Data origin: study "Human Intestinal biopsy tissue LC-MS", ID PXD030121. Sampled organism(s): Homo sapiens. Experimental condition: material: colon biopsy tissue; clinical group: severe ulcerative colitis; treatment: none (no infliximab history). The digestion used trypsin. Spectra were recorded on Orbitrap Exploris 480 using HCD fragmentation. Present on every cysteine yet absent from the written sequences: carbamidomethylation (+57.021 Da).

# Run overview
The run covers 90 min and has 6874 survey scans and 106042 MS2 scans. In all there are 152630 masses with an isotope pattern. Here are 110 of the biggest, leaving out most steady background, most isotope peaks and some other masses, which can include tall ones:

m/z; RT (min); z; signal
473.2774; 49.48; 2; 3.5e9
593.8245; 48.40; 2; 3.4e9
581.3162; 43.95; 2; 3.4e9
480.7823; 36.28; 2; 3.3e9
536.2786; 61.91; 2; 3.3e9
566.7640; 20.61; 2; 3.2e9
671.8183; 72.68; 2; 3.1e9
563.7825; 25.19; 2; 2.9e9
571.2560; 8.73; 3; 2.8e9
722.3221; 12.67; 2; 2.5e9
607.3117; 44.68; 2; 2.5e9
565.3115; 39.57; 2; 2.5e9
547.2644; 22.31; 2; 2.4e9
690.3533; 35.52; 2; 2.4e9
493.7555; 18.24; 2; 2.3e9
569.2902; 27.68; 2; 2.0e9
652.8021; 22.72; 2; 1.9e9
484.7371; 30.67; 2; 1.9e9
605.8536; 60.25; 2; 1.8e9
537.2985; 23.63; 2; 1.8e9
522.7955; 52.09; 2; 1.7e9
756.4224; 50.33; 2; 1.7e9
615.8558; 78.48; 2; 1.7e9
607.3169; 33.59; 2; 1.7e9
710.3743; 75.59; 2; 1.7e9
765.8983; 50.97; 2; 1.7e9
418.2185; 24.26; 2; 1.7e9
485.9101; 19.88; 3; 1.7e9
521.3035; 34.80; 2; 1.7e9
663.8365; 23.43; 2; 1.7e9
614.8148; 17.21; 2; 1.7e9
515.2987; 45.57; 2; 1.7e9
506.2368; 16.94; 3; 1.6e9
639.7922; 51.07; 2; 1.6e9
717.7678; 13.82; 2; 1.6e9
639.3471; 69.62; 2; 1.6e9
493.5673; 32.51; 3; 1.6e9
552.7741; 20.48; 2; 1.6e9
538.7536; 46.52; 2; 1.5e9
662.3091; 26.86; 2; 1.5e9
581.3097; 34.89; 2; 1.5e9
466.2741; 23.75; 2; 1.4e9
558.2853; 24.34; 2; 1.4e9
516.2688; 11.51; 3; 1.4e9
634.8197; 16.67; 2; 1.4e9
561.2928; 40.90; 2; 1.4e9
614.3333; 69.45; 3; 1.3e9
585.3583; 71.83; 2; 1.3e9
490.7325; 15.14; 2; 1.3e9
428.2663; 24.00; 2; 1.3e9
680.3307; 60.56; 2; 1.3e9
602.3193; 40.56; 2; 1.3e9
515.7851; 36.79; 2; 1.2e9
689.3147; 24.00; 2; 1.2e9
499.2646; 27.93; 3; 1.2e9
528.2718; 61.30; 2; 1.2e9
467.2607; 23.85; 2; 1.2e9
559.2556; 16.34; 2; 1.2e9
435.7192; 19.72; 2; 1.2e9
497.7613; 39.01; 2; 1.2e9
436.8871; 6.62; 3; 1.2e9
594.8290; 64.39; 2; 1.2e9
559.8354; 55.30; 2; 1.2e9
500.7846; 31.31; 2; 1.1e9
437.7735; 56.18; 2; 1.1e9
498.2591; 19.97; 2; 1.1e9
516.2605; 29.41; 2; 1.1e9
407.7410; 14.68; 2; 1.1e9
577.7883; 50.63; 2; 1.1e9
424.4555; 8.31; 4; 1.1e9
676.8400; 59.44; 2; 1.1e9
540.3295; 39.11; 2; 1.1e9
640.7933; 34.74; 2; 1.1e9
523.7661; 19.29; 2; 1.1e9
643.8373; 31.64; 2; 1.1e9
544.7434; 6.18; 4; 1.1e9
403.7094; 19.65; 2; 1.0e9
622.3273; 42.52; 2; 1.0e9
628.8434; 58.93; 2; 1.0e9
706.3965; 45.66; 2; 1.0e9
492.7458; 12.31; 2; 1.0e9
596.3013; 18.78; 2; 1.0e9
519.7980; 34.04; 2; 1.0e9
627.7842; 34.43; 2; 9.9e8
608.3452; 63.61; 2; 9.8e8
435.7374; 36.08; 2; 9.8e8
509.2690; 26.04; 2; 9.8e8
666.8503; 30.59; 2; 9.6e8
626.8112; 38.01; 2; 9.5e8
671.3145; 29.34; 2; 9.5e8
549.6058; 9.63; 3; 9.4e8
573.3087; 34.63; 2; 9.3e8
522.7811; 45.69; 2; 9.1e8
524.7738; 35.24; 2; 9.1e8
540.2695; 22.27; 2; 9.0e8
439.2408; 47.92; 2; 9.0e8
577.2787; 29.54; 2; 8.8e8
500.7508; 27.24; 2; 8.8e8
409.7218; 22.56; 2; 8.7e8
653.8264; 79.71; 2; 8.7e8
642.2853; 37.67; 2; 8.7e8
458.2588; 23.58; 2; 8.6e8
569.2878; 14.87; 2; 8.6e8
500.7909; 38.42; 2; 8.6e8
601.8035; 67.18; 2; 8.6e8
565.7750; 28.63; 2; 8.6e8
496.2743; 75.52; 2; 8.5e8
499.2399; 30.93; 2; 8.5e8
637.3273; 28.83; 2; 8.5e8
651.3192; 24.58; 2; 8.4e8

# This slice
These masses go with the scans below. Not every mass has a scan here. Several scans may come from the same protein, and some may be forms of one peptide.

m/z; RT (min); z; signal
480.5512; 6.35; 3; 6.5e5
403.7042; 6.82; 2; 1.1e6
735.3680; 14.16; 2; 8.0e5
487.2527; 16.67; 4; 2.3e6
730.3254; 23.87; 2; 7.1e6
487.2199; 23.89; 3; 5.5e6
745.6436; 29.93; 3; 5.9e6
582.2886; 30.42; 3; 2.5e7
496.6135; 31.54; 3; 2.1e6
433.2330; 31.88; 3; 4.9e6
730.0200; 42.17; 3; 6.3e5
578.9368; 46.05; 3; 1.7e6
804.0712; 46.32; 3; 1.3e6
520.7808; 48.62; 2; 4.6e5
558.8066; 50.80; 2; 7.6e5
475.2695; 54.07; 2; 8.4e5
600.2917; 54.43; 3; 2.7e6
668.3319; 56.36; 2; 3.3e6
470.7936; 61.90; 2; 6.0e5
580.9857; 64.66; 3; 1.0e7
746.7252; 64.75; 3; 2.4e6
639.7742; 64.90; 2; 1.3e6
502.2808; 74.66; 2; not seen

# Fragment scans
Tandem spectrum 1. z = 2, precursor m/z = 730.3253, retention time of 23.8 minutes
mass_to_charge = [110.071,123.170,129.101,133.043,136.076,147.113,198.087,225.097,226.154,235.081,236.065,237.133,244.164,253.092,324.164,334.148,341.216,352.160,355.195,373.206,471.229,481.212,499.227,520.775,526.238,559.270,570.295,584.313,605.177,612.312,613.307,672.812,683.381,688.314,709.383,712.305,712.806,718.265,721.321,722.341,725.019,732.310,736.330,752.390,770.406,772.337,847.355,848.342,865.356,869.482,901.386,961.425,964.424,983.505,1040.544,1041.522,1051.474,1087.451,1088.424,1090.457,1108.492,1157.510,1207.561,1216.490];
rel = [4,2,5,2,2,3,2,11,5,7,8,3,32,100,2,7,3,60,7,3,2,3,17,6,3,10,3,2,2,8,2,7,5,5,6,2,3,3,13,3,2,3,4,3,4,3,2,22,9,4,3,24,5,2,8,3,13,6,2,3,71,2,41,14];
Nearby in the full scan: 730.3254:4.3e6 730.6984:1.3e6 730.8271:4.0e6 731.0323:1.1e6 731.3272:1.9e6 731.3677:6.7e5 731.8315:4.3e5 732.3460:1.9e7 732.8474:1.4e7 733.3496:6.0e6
Call: DHVFLCEGEEPK
Assignment confidence: near certain, 99%
Next best: nothing close
Source protein: Jupiter microtubule associated homolog 2 (JPT2, Q9H910)
Ion assignments: immonium H 110.071 | y1-H2O 129.101 | immonium C(cam) 133.043 | y1 147.113 | a2 225.097 | y2-H2O 226.154 | b2-H2O 235.081 | int HV 237.133 | y2 244.164 | b2 253.092 | a3 324.164 | b3-H2O 334.148 | b3 352.160 | y3-H2O 355.195 | y3 373.206 | a4 471.229 | y8++ 481.212 | b4 499.227 | y5 559.270 | a5 584.313 | b5 612.312 | y11++ 672.812 | y6 688.314 | precursor-H2O++ 721.321 | b6 772.337 | y7 848.342 | b7 901.386 | y8 961.425 | b9 1087.451 | y9 1108.492 | y10 1207.561 | b10 1216.490

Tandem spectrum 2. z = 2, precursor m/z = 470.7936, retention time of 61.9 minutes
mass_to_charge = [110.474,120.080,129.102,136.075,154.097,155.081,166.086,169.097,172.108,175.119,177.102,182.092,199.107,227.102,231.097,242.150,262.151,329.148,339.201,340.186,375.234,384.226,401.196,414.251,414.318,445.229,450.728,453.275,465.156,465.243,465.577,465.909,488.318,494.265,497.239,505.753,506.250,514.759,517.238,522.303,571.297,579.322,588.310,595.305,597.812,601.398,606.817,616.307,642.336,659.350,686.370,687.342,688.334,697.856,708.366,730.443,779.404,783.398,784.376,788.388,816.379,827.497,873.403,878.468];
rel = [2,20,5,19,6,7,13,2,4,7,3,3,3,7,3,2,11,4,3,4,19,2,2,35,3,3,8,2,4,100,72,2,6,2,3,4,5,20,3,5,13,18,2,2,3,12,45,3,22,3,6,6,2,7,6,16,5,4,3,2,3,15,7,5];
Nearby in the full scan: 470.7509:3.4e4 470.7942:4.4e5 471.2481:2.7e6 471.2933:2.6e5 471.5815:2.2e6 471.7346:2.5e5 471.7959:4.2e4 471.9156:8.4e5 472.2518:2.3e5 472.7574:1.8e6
Call: IPELLSLR
Assignment confidence: near certain, 98%
Next best: nothing close
Source protein: RNA-binding protein 42 (RBM42, Q9BTD8)
Ion assignments: y1 175.119 | b3 340.186 | y3 375.234 | y7++ 414.251 | y4 488.318 | y5 601.398 | y6 730.443 | y7 827.497

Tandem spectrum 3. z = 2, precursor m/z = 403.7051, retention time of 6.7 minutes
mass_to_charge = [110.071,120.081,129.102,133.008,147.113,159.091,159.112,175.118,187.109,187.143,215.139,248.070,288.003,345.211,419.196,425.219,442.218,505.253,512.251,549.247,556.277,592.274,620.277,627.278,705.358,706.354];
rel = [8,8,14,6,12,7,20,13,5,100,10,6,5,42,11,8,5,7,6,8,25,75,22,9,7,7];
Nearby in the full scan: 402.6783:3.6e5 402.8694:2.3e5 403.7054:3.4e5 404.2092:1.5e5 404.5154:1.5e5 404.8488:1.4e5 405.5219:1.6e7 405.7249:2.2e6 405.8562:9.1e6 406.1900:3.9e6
Call: TLSCPTK
Assignment confidence: near certain, 98%
Next best: nothing close
Source protein: Protein O-glucosyltransferase 3 (POGLUT3, Q7Z4H8)
Ion assignments: y1-H2O 129.102 | y1 147.113 | a2 187.143 | b2 215.139 | int SC 248.070 | y3 345.211 | y5 592.274 | y6 705.358

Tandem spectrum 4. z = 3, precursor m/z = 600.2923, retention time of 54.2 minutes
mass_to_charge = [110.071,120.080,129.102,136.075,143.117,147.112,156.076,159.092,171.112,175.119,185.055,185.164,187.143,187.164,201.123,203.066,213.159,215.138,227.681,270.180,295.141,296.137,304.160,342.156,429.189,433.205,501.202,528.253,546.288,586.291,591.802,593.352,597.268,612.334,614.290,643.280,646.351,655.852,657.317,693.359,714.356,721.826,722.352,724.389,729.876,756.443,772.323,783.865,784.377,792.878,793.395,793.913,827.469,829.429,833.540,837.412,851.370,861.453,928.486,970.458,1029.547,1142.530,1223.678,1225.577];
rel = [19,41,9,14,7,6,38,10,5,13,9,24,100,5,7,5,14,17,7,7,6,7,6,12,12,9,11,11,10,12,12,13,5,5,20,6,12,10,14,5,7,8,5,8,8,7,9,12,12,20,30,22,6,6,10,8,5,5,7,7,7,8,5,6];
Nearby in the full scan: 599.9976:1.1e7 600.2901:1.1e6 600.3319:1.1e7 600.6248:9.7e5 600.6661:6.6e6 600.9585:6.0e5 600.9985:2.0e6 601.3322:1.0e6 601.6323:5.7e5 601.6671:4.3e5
Call: TIFTGHTAVVEDVSWH
Assignment confidence: near certain, 99%
Next best: nothing close
Source protein: Histone-binding protein RBBP4 (RBBP4, Q09028)
Ion assignments: immonium H 110.071 | immonium F 120.080 | int AV-CO 143.117 | y1 156.076 | immonium W 159.092 | int AV 171.112 | a2 187.143 | b2 215.138 | int AVV 270.180 | int TGH 296.137 | y2 342.156 | y3 429.189 | y4 528.253 | y5 643.280 | y6 772.323 | y14-H2O++ 783.865 | y14++ 792.878 | b8 829.429 | b9 928.486 | y8 970.458 | y10 1142.530

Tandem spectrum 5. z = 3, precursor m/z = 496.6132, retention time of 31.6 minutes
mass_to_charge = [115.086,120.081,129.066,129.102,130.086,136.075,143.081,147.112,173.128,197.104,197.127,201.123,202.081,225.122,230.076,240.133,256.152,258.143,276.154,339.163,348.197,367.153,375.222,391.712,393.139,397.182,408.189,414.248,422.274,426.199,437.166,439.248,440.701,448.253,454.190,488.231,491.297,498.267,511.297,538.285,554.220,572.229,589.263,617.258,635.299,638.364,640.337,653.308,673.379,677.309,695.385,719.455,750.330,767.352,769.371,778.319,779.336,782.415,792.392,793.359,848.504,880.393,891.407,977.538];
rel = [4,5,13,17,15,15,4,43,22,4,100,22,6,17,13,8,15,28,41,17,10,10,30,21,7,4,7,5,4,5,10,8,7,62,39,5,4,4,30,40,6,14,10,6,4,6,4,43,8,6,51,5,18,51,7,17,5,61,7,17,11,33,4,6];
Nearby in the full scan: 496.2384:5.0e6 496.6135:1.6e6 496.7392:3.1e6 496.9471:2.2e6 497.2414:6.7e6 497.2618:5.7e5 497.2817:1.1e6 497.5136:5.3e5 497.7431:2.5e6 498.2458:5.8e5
Call: AALRPPLEEPAAPR
Assignment confidence: likely, 65%
Next best: nothing close
Source protein: RNA-binding protein 42 (RBM42, Q9BTD8), if the peptide is right
Ion assignments: a2 115.086 | b2 143.081 | y5++ 256.152 | y4 414.248 | y5 511.297 | y6 640.337 | y12++ 673.379 | b7 719.455 | y7 769.371 | b8 848.504 | b9 977.538

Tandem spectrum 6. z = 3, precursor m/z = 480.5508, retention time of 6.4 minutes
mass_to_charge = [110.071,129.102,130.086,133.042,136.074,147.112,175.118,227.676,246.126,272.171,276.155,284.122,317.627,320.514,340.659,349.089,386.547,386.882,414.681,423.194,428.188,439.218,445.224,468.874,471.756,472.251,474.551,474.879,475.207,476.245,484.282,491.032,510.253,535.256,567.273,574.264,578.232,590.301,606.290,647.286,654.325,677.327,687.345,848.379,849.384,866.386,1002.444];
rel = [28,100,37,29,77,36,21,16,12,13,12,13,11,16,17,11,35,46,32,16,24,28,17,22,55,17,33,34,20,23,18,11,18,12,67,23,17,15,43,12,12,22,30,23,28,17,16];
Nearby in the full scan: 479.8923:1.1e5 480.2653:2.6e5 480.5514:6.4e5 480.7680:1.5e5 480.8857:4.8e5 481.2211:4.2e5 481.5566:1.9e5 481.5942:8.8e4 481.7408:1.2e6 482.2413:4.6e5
Call: KGVCEET[-18.0106]SGAYEK
Assignment confidence: toss-up, 40%
Next best: KGVCEETS[-18.0106]GAYEK (long shot, 25%); KGVCEE[-18.0106]TSGAYEK (long shot, 20%)
Positional isomers that this scan does not fully resolve.
Source protein: Protein AMBP (AMBP, P02760)
Ion assignments (top candidate): y1-H2O 129.102 | y1-NH3 130.086 | immonium C(cam) 133.042 | immonium Y 136.074 | y1 147.112 | y2 276.155 | y3 439.218 | b4 445.224 | precursor-H2O+++ 474.551 | precursor-NH3+++ 474.879 | y4 510.253 | y5 567.273 | b5 574.264 | y10++ 578.232 | y8-H2O 848.379 | y8 866.386

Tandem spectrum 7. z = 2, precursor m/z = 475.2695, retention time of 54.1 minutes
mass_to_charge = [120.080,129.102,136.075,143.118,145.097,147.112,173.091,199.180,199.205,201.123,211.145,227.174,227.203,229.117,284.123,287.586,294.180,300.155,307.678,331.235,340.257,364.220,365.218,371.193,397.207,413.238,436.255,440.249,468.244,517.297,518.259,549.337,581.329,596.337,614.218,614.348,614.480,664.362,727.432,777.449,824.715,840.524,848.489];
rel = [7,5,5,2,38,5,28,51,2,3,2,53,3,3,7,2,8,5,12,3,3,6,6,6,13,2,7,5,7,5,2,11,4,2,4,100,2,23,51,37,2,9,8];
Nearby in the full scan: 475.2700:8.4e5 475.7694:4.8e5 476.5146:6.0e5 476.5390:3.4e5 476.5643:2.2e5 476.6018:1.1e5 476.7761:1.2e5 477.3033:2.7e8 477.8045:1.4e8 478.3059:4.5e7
Call: TALDLAAFK
Assignment confidence: near certain, 99%
Next best: nothing close
Source protein: Serine/threonine-protein phosphatase 6 regulatory ankyrin repeat subunit B (ANKRD44, Q8N8A2)
Ion assignments: immonium F 120.080 | y1-H2O 129.102 | a2 145.097 | y1 147.112 | b2 173.091 | y2 294.180 | int ALD 300.155 | y3 365.218 | int DLAA 371.193 | int ALDL 413.238 | y4 436.255 | y5 549.337 | y6 664.362 | y7 777.449 | y8 848.489

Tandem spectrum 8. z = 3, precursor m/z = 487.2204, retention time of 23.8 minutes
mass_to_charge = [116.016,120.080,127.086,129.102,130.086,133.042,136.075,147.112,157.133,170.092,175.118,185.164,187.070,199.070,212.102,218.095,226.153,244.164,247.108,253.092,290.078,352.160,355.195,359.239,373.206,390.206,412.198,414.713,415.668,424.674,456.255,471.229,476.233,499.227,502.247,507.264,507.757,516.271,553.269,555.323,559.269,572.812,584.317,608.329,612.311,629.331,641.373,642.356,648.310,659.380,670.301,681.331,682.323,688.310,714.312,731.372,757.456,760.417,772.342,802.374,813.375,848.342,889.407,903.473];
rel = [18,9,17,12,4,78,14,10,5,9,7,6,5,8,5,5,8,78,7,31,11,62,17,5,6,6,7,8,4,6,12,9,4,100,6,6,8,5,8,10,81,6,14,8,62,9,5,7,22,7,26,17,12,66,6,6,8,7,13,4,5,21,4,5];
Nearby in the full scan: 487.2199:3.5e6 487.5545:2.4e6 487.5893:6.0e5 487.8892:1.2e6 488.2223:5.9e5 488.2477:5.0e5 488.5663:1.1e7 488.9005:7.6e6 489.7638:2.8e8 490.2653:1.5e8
The same neutral mass as scan 1, in a different charge state and at about the same time. Recurring here: scan 1's b5, b6, y1, y2, y3, y5, y6 and y7.
Call: DHVFLCEGEEPK
Assignment confidence: near certain, 99%
Next best: nothing close
Source protein: Jupiter microtubule associated homolog 2 (JPT2, Q9H910)
Ion assignments: immonium F 120.080 | y1-H2O 129.102 | y1-NH3 130.086 | immonium C(cam) 133.042 | y1 147.112 | int EG 187.070 | y2-H2O 226.153 | y2 244.164 | b2 253.092 | int CE 290.078 | b3 352.160 | y3-H2O 355.195 | y3 373.206 | y7-H2O++ 415.668 | y7++ 424.674 | a4 471.229 | b4 499.227 | y4 502.247 | y5 559.269 | a5 584.317 | b5 612.311 | y6-H2O 670.301 | y6 688.310 | b6 772.342 | y7 848.342

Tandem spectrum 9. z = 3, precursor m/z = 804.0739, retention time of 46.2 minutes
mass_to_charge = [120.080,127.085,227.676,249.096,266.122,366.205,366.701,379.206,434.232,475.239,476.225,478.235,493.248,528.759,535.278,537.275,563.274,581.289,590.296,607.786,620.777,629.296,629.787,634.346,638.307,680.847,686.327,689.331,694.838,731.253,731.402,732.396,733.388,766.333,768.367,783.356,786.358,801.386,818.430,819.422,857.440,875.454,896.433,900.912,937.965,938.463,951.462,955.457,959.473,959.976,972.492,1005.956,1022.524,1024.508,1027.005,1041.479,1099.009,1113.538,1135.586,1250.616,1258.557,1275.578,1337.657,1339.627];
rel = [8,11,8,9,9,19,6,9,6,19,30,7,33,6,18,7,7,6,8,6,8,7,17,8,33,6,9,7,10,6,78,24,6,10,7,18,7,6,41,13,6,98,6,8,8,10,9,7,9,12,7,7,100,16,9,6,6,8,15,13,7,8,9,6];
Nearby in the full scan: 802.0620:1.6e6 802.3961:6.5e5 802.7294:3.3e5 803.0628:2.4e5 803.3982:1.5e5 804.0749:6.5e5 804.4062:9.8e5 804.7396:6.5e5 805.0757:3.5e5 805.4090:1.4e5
Call: QHLNPPGGK[+43.0058]TSDIFGSPVTATSR
Assignment confidence: very likely, 90%
Next best: nothing close
Source protein: Jupiter microtubule associated homolog 2 (JPT2, Q9H910)
Ion assignments: immonium F 120.080 | b2-NH3 249.096 | b2 266.122 | y7++ 366.205 | b3 379.206 | y4 434.232 | b4-H2O 475.239 | b4-NH3 476.225 | b9-NH3++ 478.235 | b4 493.248 | b10-NH3++ 528.759 | y5 535.278 | b10++ 537.275 | b5 590.296 | b12-H2O++ 629.296 | b12-NH3++ 629.787 | y6 634.346 | b12++ 638.307 | b13-NH3++ 686.327 | b13++ 694.838 | y7 731.402 | b14++ 768.367 | b8 801.386 | y8 818.430 | y9-H2O 857.440 | y9 875.454 | b18++ 938.463 | b9-NH3 955.457 | y19++ 959.473 | y19++ isotope 959.976 | b9 972.492 | y10 1022.524 | b20++ 1024.508 | y11 1135.586 | y12 1250.616 | b12-NH3 1258.557 | b12 1275.578 | y13 1337.657

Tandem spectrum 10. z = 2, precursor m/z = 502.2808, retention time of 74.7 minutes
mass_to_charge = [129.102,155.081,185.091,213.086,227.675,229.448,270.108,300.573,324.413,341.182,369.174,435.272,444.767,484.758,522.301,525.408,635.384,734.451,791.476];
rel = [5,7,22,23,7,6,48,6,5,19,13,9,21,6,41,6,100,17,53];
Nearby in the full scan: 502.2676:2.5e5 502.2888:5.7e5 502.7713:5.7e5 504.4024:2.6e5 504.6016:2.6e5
Call: DPGVLSFLR
Assignment confidence: near certain, 99%
Next best: nothing close
Source protein: Telomerase protein component 1 (TEP1, Q99973)
Ion assignments: int PG 155.081 | a2 185.091 | b2 213.086 | b3 270.108 | a4 341.182 | b4 369.174 | y3 435.272 | y8++ 444.767 | y4 522.301 | y5 635.384 | y6 734.451 | y7 791.476

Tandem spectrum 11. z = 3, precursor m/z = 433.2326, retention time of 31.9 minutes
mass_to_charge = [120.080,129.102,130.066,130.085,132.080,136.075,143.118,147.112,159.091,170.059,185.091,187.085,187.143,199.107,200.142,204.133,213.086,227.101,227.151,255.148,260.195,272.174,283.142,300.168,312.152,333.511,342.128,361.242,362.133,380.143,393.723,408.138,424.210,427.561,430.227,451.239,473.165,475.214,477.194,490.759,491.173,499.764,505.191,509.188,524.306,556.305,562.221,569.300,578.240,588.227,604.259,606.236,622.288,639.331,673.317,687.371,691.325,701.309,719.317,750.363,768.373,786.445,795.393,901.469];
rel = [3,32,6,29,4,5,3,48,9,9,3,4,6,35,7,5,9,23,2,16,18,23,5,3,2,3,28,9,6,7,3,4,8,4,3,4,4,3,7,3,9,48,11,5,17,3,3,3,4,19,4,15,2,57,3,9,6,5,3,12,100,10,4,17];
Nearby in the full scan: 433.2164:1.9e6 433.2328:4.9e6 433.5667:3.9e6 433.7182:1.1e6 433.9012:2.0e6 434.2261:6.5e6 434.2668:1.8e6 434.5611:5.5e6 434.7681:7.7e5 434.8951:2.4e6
Call: WLPDVTRPEGK
Assignment confidence: near certain, 99%
Next best: nothing close
Source protein: Histone-binding protein RBBP4 (RBBP4, Q09028)
Ion assignments: y1-H2O 129.102 | y1-NH3 130.085 | y1 147.112 | immonium W 159.091 | y2 204.133 | a2 272.174 | b2 300.168 | int PDV 312.152 | y9+++ 333.511 | y7++ 393.723 | precursor-NH3+++ 427.561 | y4 430.227 | y8++ 451.239 | y9-H2O++ 490.759 | y9++ 499.764 | y10++ 556.305 | y5-NH3 569.300 | y6 687.371 | y7 786.445 | y8 901.469

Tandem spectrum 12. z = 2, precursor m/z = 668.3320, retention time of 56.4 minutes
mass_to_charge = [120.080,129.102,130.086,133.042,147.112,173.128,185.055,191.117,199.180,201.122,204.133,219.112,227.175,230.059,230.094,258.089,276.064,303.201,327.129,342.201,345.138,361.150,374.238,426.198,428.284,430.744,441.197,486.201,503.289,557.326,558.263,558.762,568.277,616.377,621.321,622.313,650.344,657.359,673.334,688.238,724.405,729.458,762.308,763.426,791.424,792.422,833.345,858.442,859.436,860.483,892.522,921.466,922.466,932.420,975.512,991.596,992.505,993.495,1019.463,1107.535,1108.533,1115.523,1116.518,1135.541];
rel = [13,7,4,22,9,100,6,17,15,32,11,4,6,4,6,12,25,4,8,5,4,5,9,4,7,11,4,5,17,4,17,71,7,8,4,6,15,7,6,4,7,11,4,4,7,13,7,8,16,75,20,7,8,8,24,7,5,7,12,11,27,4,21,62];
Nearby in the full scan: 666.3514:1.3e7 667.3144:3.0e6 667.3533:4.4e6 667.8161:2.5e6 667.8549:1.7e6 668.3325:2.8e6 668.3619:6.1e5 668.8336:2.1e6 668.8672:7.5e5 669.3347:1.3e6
Call: TVCDPLFEAVGK
Assignment confidence: near certain, 99%
Next best: nothing close
Source protein: Caveolin-1 (CAV1, Q03135)
Ion assignments: immonium F 120.080 | y1-H2O 129.102 | y1-NH3 130.086 | immonium C(cam) 133.042 | y1 147.112 | a2 173.128 | b2 201.122 | y2 204.133 | int CD 276.064 | y3 303.201 | b3 361.150 | y4 374.238 | y8++ 430.744 | int CDPL 486.201 | y10++ 568.277 | y6 650.344 | int PLFEAV 657.359 | y7 763.426 | y8 860.483 | y9 975.512 | y10 1135.541

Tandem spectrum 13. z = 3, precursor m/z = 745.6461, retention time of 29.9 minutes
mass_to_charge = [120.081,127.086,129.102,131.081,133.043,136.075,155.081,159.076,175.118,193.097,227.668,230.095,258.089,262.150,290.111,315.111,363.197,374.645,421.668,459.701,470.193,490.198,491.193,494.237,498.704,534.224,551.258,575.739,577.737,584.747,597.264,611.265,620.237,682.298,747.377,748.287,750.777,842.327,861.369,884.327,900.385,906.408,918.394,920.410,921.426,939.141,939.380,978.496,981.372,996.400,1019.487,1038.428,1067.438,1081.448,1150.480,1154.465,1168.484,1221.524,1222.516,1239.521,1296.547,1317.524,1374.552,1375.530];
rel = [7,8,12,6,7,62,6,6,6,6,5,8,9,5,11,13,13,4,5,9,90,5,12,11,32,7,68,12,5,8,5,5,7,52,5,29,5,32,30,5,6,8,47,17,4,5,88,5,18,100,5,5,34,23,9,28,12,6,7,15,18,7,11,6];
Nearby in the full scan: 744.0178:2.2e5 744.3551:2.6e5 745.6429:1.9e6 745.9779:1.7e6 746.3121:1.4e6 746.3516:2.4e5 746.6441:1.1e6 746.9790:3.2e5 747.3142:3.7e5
Call: KEDSCQLGYSAGPCMGMTSR
Assignment confidence: near certain, 99%
Next best: nothing close
Source protein: Protein AMBP (AMBP, P02760)
Ion assignments: int GP-CO 127.086 | int SA-CO 131.081 | immonium C(cam) 133.043 | immonium Y 136.075 | int GP 155.081 | int SA 159.076 | y1 175.118 | int PC-CO 230.095 | int PC 258.089 | y2 262.150 | int GPC 315.111 | y3 363.197 | b6++ 374.645 | y7++ 421.668 | b8++ 459.701 | y8++ 470.193 | y4 494.237 | y9++ 498.704 | y10++ 534.224 | y5 551.258 | b10-H2O++ 575.739 | y11++ 577.737 | b10++ 584.747 | b11-H2O++ 611.265 | b5 620.237 | y6 682.298 | b6 748.287 | y7 842.327 | b7 861.369 | b8-H2O 900.385 | b8 918.394 | y8 939.380 | y9 996.400 | y10 1067.438 | b9 1081.448 | b10-H2O 1150.480 | y11 1154.465 | b10 1168.484 | b11-H2O 1221.524 | b11 1239.521 | b12 1296.547 | y12 1317.524 | y13 1374.552

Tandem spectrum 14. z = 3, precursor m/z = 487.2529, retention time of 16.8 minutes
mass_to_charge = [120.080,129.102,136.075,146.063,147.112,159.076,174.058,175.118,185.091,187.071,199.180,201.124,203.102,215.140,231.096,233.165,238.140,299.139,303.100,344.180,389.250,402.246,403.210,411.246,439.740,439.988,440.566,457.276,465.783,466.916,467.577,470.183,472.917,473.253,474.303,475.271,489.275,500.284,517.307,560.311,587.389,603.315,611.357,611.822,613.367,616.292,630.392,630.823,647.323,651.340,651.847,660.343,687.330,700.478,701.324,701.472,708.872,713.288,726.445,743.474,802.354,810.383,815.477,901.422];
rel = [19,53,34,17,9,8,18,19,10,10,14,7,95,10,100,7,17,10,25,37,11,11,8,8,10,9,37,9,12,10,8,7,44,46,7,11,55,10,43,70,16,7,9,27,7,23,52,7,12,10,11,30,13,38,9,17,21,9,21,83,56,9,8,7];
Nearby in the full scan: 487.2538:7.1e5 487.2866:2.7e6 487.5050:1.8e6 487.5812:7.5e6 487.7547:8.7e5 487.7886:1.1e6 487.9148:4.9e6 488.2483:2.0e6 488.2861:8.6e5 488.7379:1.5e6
Call: no confident match
Some peaks fit a peptide that may have been co-isolated: KATDAEADVASLNR (3+, m/z 487.58): y1 175.118 | y3 402.246 | y4 489.275 | y5 560.311 | b6 616.292 | b7 687.330 | b8 802.354 | b9 901.422

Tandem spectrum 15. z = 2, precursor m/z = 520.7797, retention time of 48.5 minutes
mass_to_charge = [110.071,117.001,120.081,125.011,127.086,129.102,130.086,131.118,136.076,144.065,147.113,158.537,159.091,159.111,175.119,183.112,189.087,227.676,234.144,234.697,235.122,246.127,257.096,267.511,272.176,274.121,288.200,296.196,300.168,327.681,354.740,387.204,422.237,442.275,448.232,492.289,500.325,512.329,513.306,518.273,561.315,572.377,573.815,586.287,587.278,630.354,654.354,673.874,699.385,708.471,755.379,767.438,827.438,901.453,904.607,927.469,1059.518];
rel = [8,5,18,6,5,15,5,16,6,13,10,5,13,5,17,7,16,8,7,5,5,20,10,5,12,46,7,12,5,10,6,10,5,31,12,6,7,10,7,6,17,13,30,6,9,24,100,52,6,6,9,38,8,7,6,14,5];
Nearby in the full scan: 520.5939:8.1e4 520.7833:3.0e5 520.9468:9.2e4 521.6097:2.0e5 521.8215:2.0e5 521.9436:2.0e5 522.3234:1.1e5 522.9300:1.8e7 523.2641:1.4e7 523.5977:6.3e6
Call: LCLPDGPLR
Assignment confidence: near certain, 99%
Next best: nothing close
Source protein: Telomerase protein component 1 (TEP1, Q99973)
Ion assignments: y1 175.119 | a2 246.127 | b2 274.121 | y2 288.200 | y6++ 327.681 | b3 387.204 | y4 442.275 | y6 654.354 | y7 767.438 | y8 927.469

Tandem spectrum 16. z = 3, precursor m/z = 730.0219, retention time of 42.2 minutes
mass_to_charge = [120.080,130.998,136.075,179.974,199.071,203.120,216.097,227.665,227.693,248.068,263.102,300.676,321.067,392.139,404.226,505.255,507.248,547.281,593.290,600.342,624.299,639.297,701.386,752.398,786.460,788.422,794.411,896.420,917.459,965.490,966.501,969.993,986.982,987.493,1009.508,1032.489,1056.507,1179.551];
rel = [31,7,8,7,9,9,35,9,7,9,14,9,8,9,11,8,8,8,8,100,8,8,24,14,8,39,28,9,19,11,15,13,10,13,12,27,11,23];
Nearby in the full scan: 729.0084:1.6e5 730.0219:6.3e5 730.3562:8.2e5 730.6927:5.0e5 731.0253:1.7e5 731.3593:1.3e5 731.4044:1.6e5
Call: TNPPGGK[+43.0058]GSGIFDESTPVQTR
Assignment confidence: long shot, 30%
Next best: nothing close
Source protein: Jupiter microtubule associated homolog 2 (JPT2, Q9H910), if the peptide is right
Ion assignments: immonium F 120.080 | b2-NH3 199.071 | b2 216.097 | int FD 263.102 | y5++ 300.676 | y3 404.226 | b11++ 505.255 | y5 600.342 | y6 701.386 | y7 788.422 | b10 896.420 | y8 917.459 | y19++ 986.982 | b11 1009.508 | y9 1032.489 | y10 1179.551

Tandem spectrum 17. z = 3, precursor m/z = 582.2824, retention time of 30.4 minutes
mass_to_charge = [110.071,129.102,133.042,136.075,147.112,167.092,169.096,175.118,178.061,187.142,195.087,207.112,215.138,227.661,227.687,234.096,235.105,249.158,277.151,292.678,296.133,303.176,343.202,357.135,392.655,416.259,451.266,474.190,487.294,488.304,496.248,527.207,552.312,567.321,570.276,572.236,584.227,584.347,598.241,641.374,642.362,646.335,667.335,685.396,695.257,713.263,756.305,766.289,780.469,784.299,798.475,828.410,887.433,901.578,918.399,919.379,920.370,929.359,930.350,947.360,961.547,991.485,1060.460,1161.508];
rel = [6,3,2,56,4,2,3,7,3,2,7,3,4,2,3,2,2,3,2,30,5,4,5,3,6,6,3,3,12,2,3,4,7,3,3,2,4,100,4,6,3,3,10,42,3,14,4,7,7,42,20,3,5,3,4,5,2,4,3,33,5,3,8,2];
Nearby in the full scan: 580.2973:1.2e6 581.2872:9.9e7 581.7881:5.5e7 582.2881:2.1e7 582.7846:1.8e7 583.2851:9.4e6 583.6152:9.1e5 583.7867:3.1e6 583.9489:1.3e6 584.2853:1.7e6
Call: GHTACADAYLTPAIQR
Assignment confidence: near certain, 99%
Next best: nothing close
Source protein: 5-oxoprolinase (OPLAH, O14841)
Ion assignments: immonium H 110.071 | immonium C(cam) 133.042 | immonium Y 136.075 | a2 167.092 | int PA 169.096 | y1 175.118 | int LT-CO 187.142 | b2 195.087 | int AY-CO 207.112 | int LT 215.138 | int AY 235.105 | int YL-CO 249.158 | int YL 277.151 | y5++ 292.678 | b3 296.133 | y2 303.176 | y6++ 343.202 | b7++ 357.135 | b8++ 392.655 | y3 416.259 | b9++ 474.190 | y4 487.294 | b5 527.207 | y5-NH3 567.321 | y5 584.347 | b6 598.241 | y6 685.396 | b7-H2O 695.257 | b7 713.263 | a8 756.305 | b8-H2O 766.289 | y7-H2O 780.469 | b8 784.299 | y7 798.475 | b9-H2O 929.359 | b9 947.360 | y8 961.547 | b10 1060.460 | b11 1161.508

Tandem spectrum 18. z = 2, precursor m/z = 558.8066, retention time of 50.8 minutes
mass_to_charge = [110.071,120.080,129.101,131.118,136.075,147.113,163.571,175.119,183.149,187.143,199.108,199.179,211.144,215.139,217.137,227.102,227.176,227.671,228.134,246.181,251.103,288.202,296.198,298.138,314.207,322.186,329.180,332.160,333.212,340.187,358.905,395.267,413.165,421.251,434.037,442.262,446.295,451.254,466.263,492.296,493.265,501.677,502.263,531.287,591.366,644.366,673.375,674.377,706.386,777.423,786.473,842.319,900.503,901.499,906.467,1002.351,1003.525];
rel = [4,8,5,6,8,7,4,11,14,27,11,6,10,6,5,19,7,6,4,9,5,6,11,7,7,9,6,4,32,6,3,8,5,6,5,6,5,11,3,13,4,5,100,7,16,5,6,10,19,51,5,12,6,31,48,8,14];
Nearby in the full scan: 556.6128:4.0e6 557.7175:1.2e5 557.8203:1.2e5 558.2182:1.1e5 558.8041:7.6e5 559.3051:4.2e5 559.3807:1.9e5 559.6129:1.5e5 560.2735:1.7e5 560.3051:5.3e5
Call: LPEADVAVFR
Assignment confidence: near certain, 99%
Next best: nothing close
Source protein: Telomerase protein component 1 (TEP1, Q99973)
Ion assignments: immonium F 120.080 | y1 175.119 | a2 183.149 | int PE-CO 199.108 | b2 211.144 | int PE 227.102 | int PEA 298.138 | y2 322.186 | b3 340.187 | int PEAD 413.165 | y3 421.251 | y4 492.296 | y9-H2O++ 493.265 | y9++ 502.263 | y5 591.366 | y6 706.386 | y7 777.423 | y8 906.467 | y9 1003.525

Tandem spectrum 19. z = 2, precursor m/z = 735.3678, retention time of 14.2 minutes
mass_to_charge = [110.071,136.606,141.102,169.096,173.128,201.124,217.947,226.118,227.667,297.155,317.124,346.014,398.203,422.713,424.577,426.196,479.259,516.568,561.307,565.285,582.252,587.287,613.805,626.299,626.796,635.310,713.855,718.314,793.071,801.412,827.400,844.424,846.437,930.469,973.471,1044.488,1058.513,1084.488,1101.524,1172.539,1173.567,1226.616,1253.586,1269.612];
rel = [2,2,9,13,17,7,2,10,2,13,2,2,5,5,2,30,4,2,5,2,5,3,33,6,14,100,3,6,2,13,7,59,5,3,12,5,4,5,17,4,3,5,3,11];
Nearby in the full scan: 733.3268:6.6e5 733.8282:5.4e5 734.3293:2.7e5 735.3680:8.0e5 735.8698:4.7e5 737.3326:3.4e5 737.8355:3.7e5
Call: SIPAGAEPGEK[+43.0058]GSAR
Assignment confidence: long shot, 35%
Next best: nothing close
Source protein: Jupiter microtubule associated homolog 2 (JPT2, Q9H910), if the peptide is right
Ion assignments: int PA-CO 141.102 | int PA 169.096 | a2 173.128 | b2 201.124 | int PAG 226.118 | int PAGA 297.155 | y8++ 422.713 | int PAGAE 426.196 | b6-H2O 479.259 | y5 561.307 | y13-H2O++ 626.299 | y13-NH3++ 626.796 | y13++ 635.310 | y8-NH3 827.400 | y8 844.424 | y9 973.471 | y11-NH3 1084.488 | y11 1101.524 | y13 1269.612

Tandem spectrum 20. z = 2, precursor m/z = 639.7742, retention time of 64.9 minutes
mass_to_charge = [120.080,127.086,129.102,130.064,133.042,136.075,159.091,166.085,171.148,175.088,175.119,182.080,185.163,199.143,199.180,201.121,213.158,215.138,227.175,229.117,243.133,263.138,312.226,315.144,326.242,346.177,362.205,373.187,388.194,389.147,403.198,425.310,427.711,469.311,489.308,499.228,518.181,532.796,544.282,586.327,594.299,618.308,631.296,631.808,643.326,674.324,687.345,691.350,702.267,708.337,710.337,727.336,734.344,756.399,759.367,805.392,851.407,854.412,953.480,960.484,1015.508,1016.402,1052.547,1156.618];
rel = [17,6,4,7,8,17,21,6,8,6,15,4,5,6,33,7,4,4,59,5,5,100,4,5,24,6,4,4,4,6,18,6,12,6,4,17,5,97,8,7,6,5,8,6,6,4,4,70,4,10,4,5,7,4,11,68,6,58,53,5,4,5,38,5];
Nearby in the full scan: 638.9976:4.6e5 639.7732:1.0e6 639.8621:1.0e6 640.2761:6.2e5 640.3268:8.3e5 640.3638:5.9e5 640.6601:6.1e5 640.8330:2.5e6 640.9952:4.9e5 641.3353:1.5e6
Call: VECEPSWQPF
Assignment confidence: near certain, 98%
Next best: nothing close
Source protein: C-type mannose receptor 2 (MRC2, Q9UBG0)
Ion assignments: immonium F 120.080 | immonium C(cam) 133.042 | immonium W 159.091 | y1 166.085 | a2 201.121 | b2 229.117 | y2 263.138 | y3-H2O 373.187 | b3 389.147 | b4 518.181 | b6 702.267 | b8 1016.402

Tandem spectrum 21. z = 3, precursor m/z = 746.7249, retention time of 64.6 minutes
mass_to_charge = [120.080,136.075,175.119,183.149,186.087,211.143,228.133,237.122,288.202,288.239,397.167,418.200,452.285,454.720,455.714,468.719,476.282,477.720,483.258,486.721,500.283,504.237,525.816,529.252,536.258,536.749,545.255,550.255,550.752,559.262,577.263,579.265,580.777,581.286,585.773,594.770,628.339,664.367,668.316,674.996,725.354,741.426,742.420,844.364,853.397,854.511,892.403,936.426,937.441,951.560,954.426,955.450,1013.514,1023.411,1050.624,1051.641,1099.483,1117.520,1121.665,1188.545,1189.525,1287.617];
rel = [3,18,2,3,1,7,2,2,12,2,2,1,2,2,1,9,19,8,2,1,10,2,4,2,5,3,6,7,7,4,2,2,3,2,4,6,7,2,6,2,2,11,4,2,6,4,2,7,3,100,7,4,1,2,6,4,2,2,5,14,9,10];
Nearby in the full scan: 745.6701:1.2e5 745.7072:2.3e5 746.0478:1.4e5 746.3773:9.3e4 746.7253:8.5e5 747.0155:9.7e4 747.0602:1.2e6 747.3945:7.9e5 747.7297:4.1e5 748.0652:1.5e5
Call: MQHSLAGQTYAVPLIQPDLR
Assignment confidence: near certain, 99%
Next best: nothing close
Source protein: WAS protein family homolog 2 (WASH2P, Q6VEQ5) (or a close relative)
Ion assignments: immonium Y 136.075 | y1 175.119 | int PL-CO 183.149 | int GQ 186.087 | int PL 211.143 | y2 288.202 | b3 397.167 | b8-H2O++ 418.200 | int PLIQ 452.285 | b9-H2O++ 468.719 | y8++ 476.282 | b9++ 477.720 | y4-NH3 483.258 | y4 500.283 | y9++ 525.816 | b10-H2O++ 550.255 | b10-NH3++ 550.752 | b10++ 559.262 | b5-H2O 579.265 | b11-H2O++ 585.773 | b11++ 594.770 | y5 628.339 | int PLIQPD 664.367 | b6 668.316 | b7 725.354 | y6 741.426 | b8 853.397 | y7 854.511 | b9-H2O 936.426 | y8 951.560 | y9 1050.624 | b10-H2O 1099.483 | b10 1117.520 | y10 1121.665 | b11 1188.545 | b12 1287.617

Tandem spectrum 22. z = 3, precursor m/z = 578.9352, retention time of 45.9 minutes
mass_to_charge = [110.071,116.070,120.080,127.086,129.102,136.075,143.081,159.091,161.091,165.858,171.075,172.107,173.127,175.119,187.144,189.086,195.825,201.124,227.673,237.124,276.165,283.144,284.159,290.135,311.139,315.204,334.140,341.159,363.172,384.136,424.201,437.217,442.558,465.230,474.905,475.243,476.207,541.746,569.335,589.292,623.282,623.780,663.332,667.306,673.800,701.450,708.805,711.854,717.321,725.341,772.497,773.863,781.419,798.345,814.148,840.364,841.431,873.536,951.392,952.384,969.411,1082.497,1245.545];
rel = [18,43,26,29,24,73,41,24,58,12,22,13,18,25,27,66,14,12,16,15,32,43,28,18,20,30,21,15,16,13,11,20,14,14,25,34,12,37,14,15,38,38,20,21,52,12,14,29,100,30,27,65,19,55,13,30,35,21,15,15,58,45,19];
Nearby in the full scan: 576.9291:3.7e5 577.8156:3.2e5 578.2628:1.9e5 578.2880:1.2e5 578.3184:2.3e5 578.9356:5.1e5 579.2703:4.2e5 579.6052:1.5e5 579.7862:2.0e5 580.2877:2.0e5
Call: STLSTYLEDCKFDR
Assignment confidence: near certain, 99%
Next best: nothing close
Source protein: COMM domain-containing protein 3 (COMMD3, Q9UBI1)
Ion assignments: immonium F 120.080 | immonium Y 136.075 | a2 161.091 | b2-H2O 171.075 | int LS-CO 173.127 | y1 175.119 | b2 189.086 | int LS 201.124 | b3-H2O 284.159 | y5++ 363.172 | y3 437.217 | y7-H2O++ 476.207 | y8++ 541.746 | y9++ 623.282 | y9++ isotope 623.780 | y10++ 673.800 | y11-NH3++ 708.805 | y11++ 717.321 | y5 725.341 | y12++ 773.863 | y6 840.364 | y7-H2O 951.392 | y7-NH3 952.384 | y7 969.411 | y8 1082.497 | y9 1245.545

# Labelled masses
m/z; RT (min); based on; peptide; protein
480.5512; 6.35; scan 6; KGVCEET[-18.0106]SGAYEK (site uncertain); AMBP
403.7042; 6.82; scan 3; TLSCPTK; POGLUT3
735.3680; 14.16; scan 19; SIPAGAEPGEK[+43.0058]GSAR (only a guess); JPT2, if the peptide is right
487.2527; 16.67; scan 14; unknown; -
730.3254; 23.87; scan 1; DHVFLCEGEEPK; JPT2
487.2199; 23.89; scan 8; DHVFLCEGEEPK; JPT2
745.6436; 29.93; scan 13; KEDSCQLGYSAGPCMGMTSR; AMBP
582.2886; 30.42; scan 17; GHTACADAYLTPAIQR; OPLAH
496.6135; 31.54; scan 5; AALRPPLEEPAAPR (uncertain); RBM42, if the peptide is right
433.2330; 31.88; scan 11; WLPDVTRPEGK; RBBP4
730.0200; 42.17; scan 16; TNPPGGK[+43.0058]GSGIFDESTPVQTR (only a guess); JPT2, if the peptide is right
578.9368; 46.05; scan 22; STLSTYLEDCKFDR; COMMD3
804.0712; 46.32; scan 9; QHLNPPGGK[+43.0058]TSDIFGSPVTATSR; JPT2
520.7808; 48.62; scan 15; LCLPDGPLR; TEP1
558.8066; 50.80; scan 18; LPEADVAVFR; TEP1
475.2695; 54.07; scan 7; TALDLAAFK; ANKRD44
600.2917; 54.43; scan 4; TIFTGHTAVVEDVSWH; RBBP4
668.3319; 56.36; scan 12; TVCDPLFEAVGK; CAV1
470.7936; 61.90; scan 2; IPELLSLR; RBM42
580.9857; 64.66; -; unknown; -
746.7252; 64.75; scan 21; MQHSLAGQTYAVPLIQPDLR; WASH2P (or a close relative)
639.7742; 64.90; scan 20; VECEPSWQPF; MRC2
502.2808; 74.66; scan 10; DPGVLSFLR; TEP1

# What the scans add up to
- Scans 1, 8 and 9: 2 peptides of Jupiter microtubule associated homolog 2 (JPT2, Q9H910). These scans cover residues 82-104 and 113-124 of its 190 residues. Scans 16 and 19 may belong here too.
- Scans 4 and 11: 2 peptides of Histone-binding protein RBBP4 (RBBP4, Q09028). These scans cover residues 49-59 and 221-236 of its 425 residues.
- Scans 6 and 13: 2 peptides of Protein AMBP (AMBP, P02760). These scans cover residues 88-100 and 227-246 of its 352 residues.
- Scans 10, 15 and 18: 3 peptides of Telomerase protein component 1 (TEP1, Q99973). These scans cover residues 1489-1497, 1598-1607 and 2432-2440 of its 2627 residues.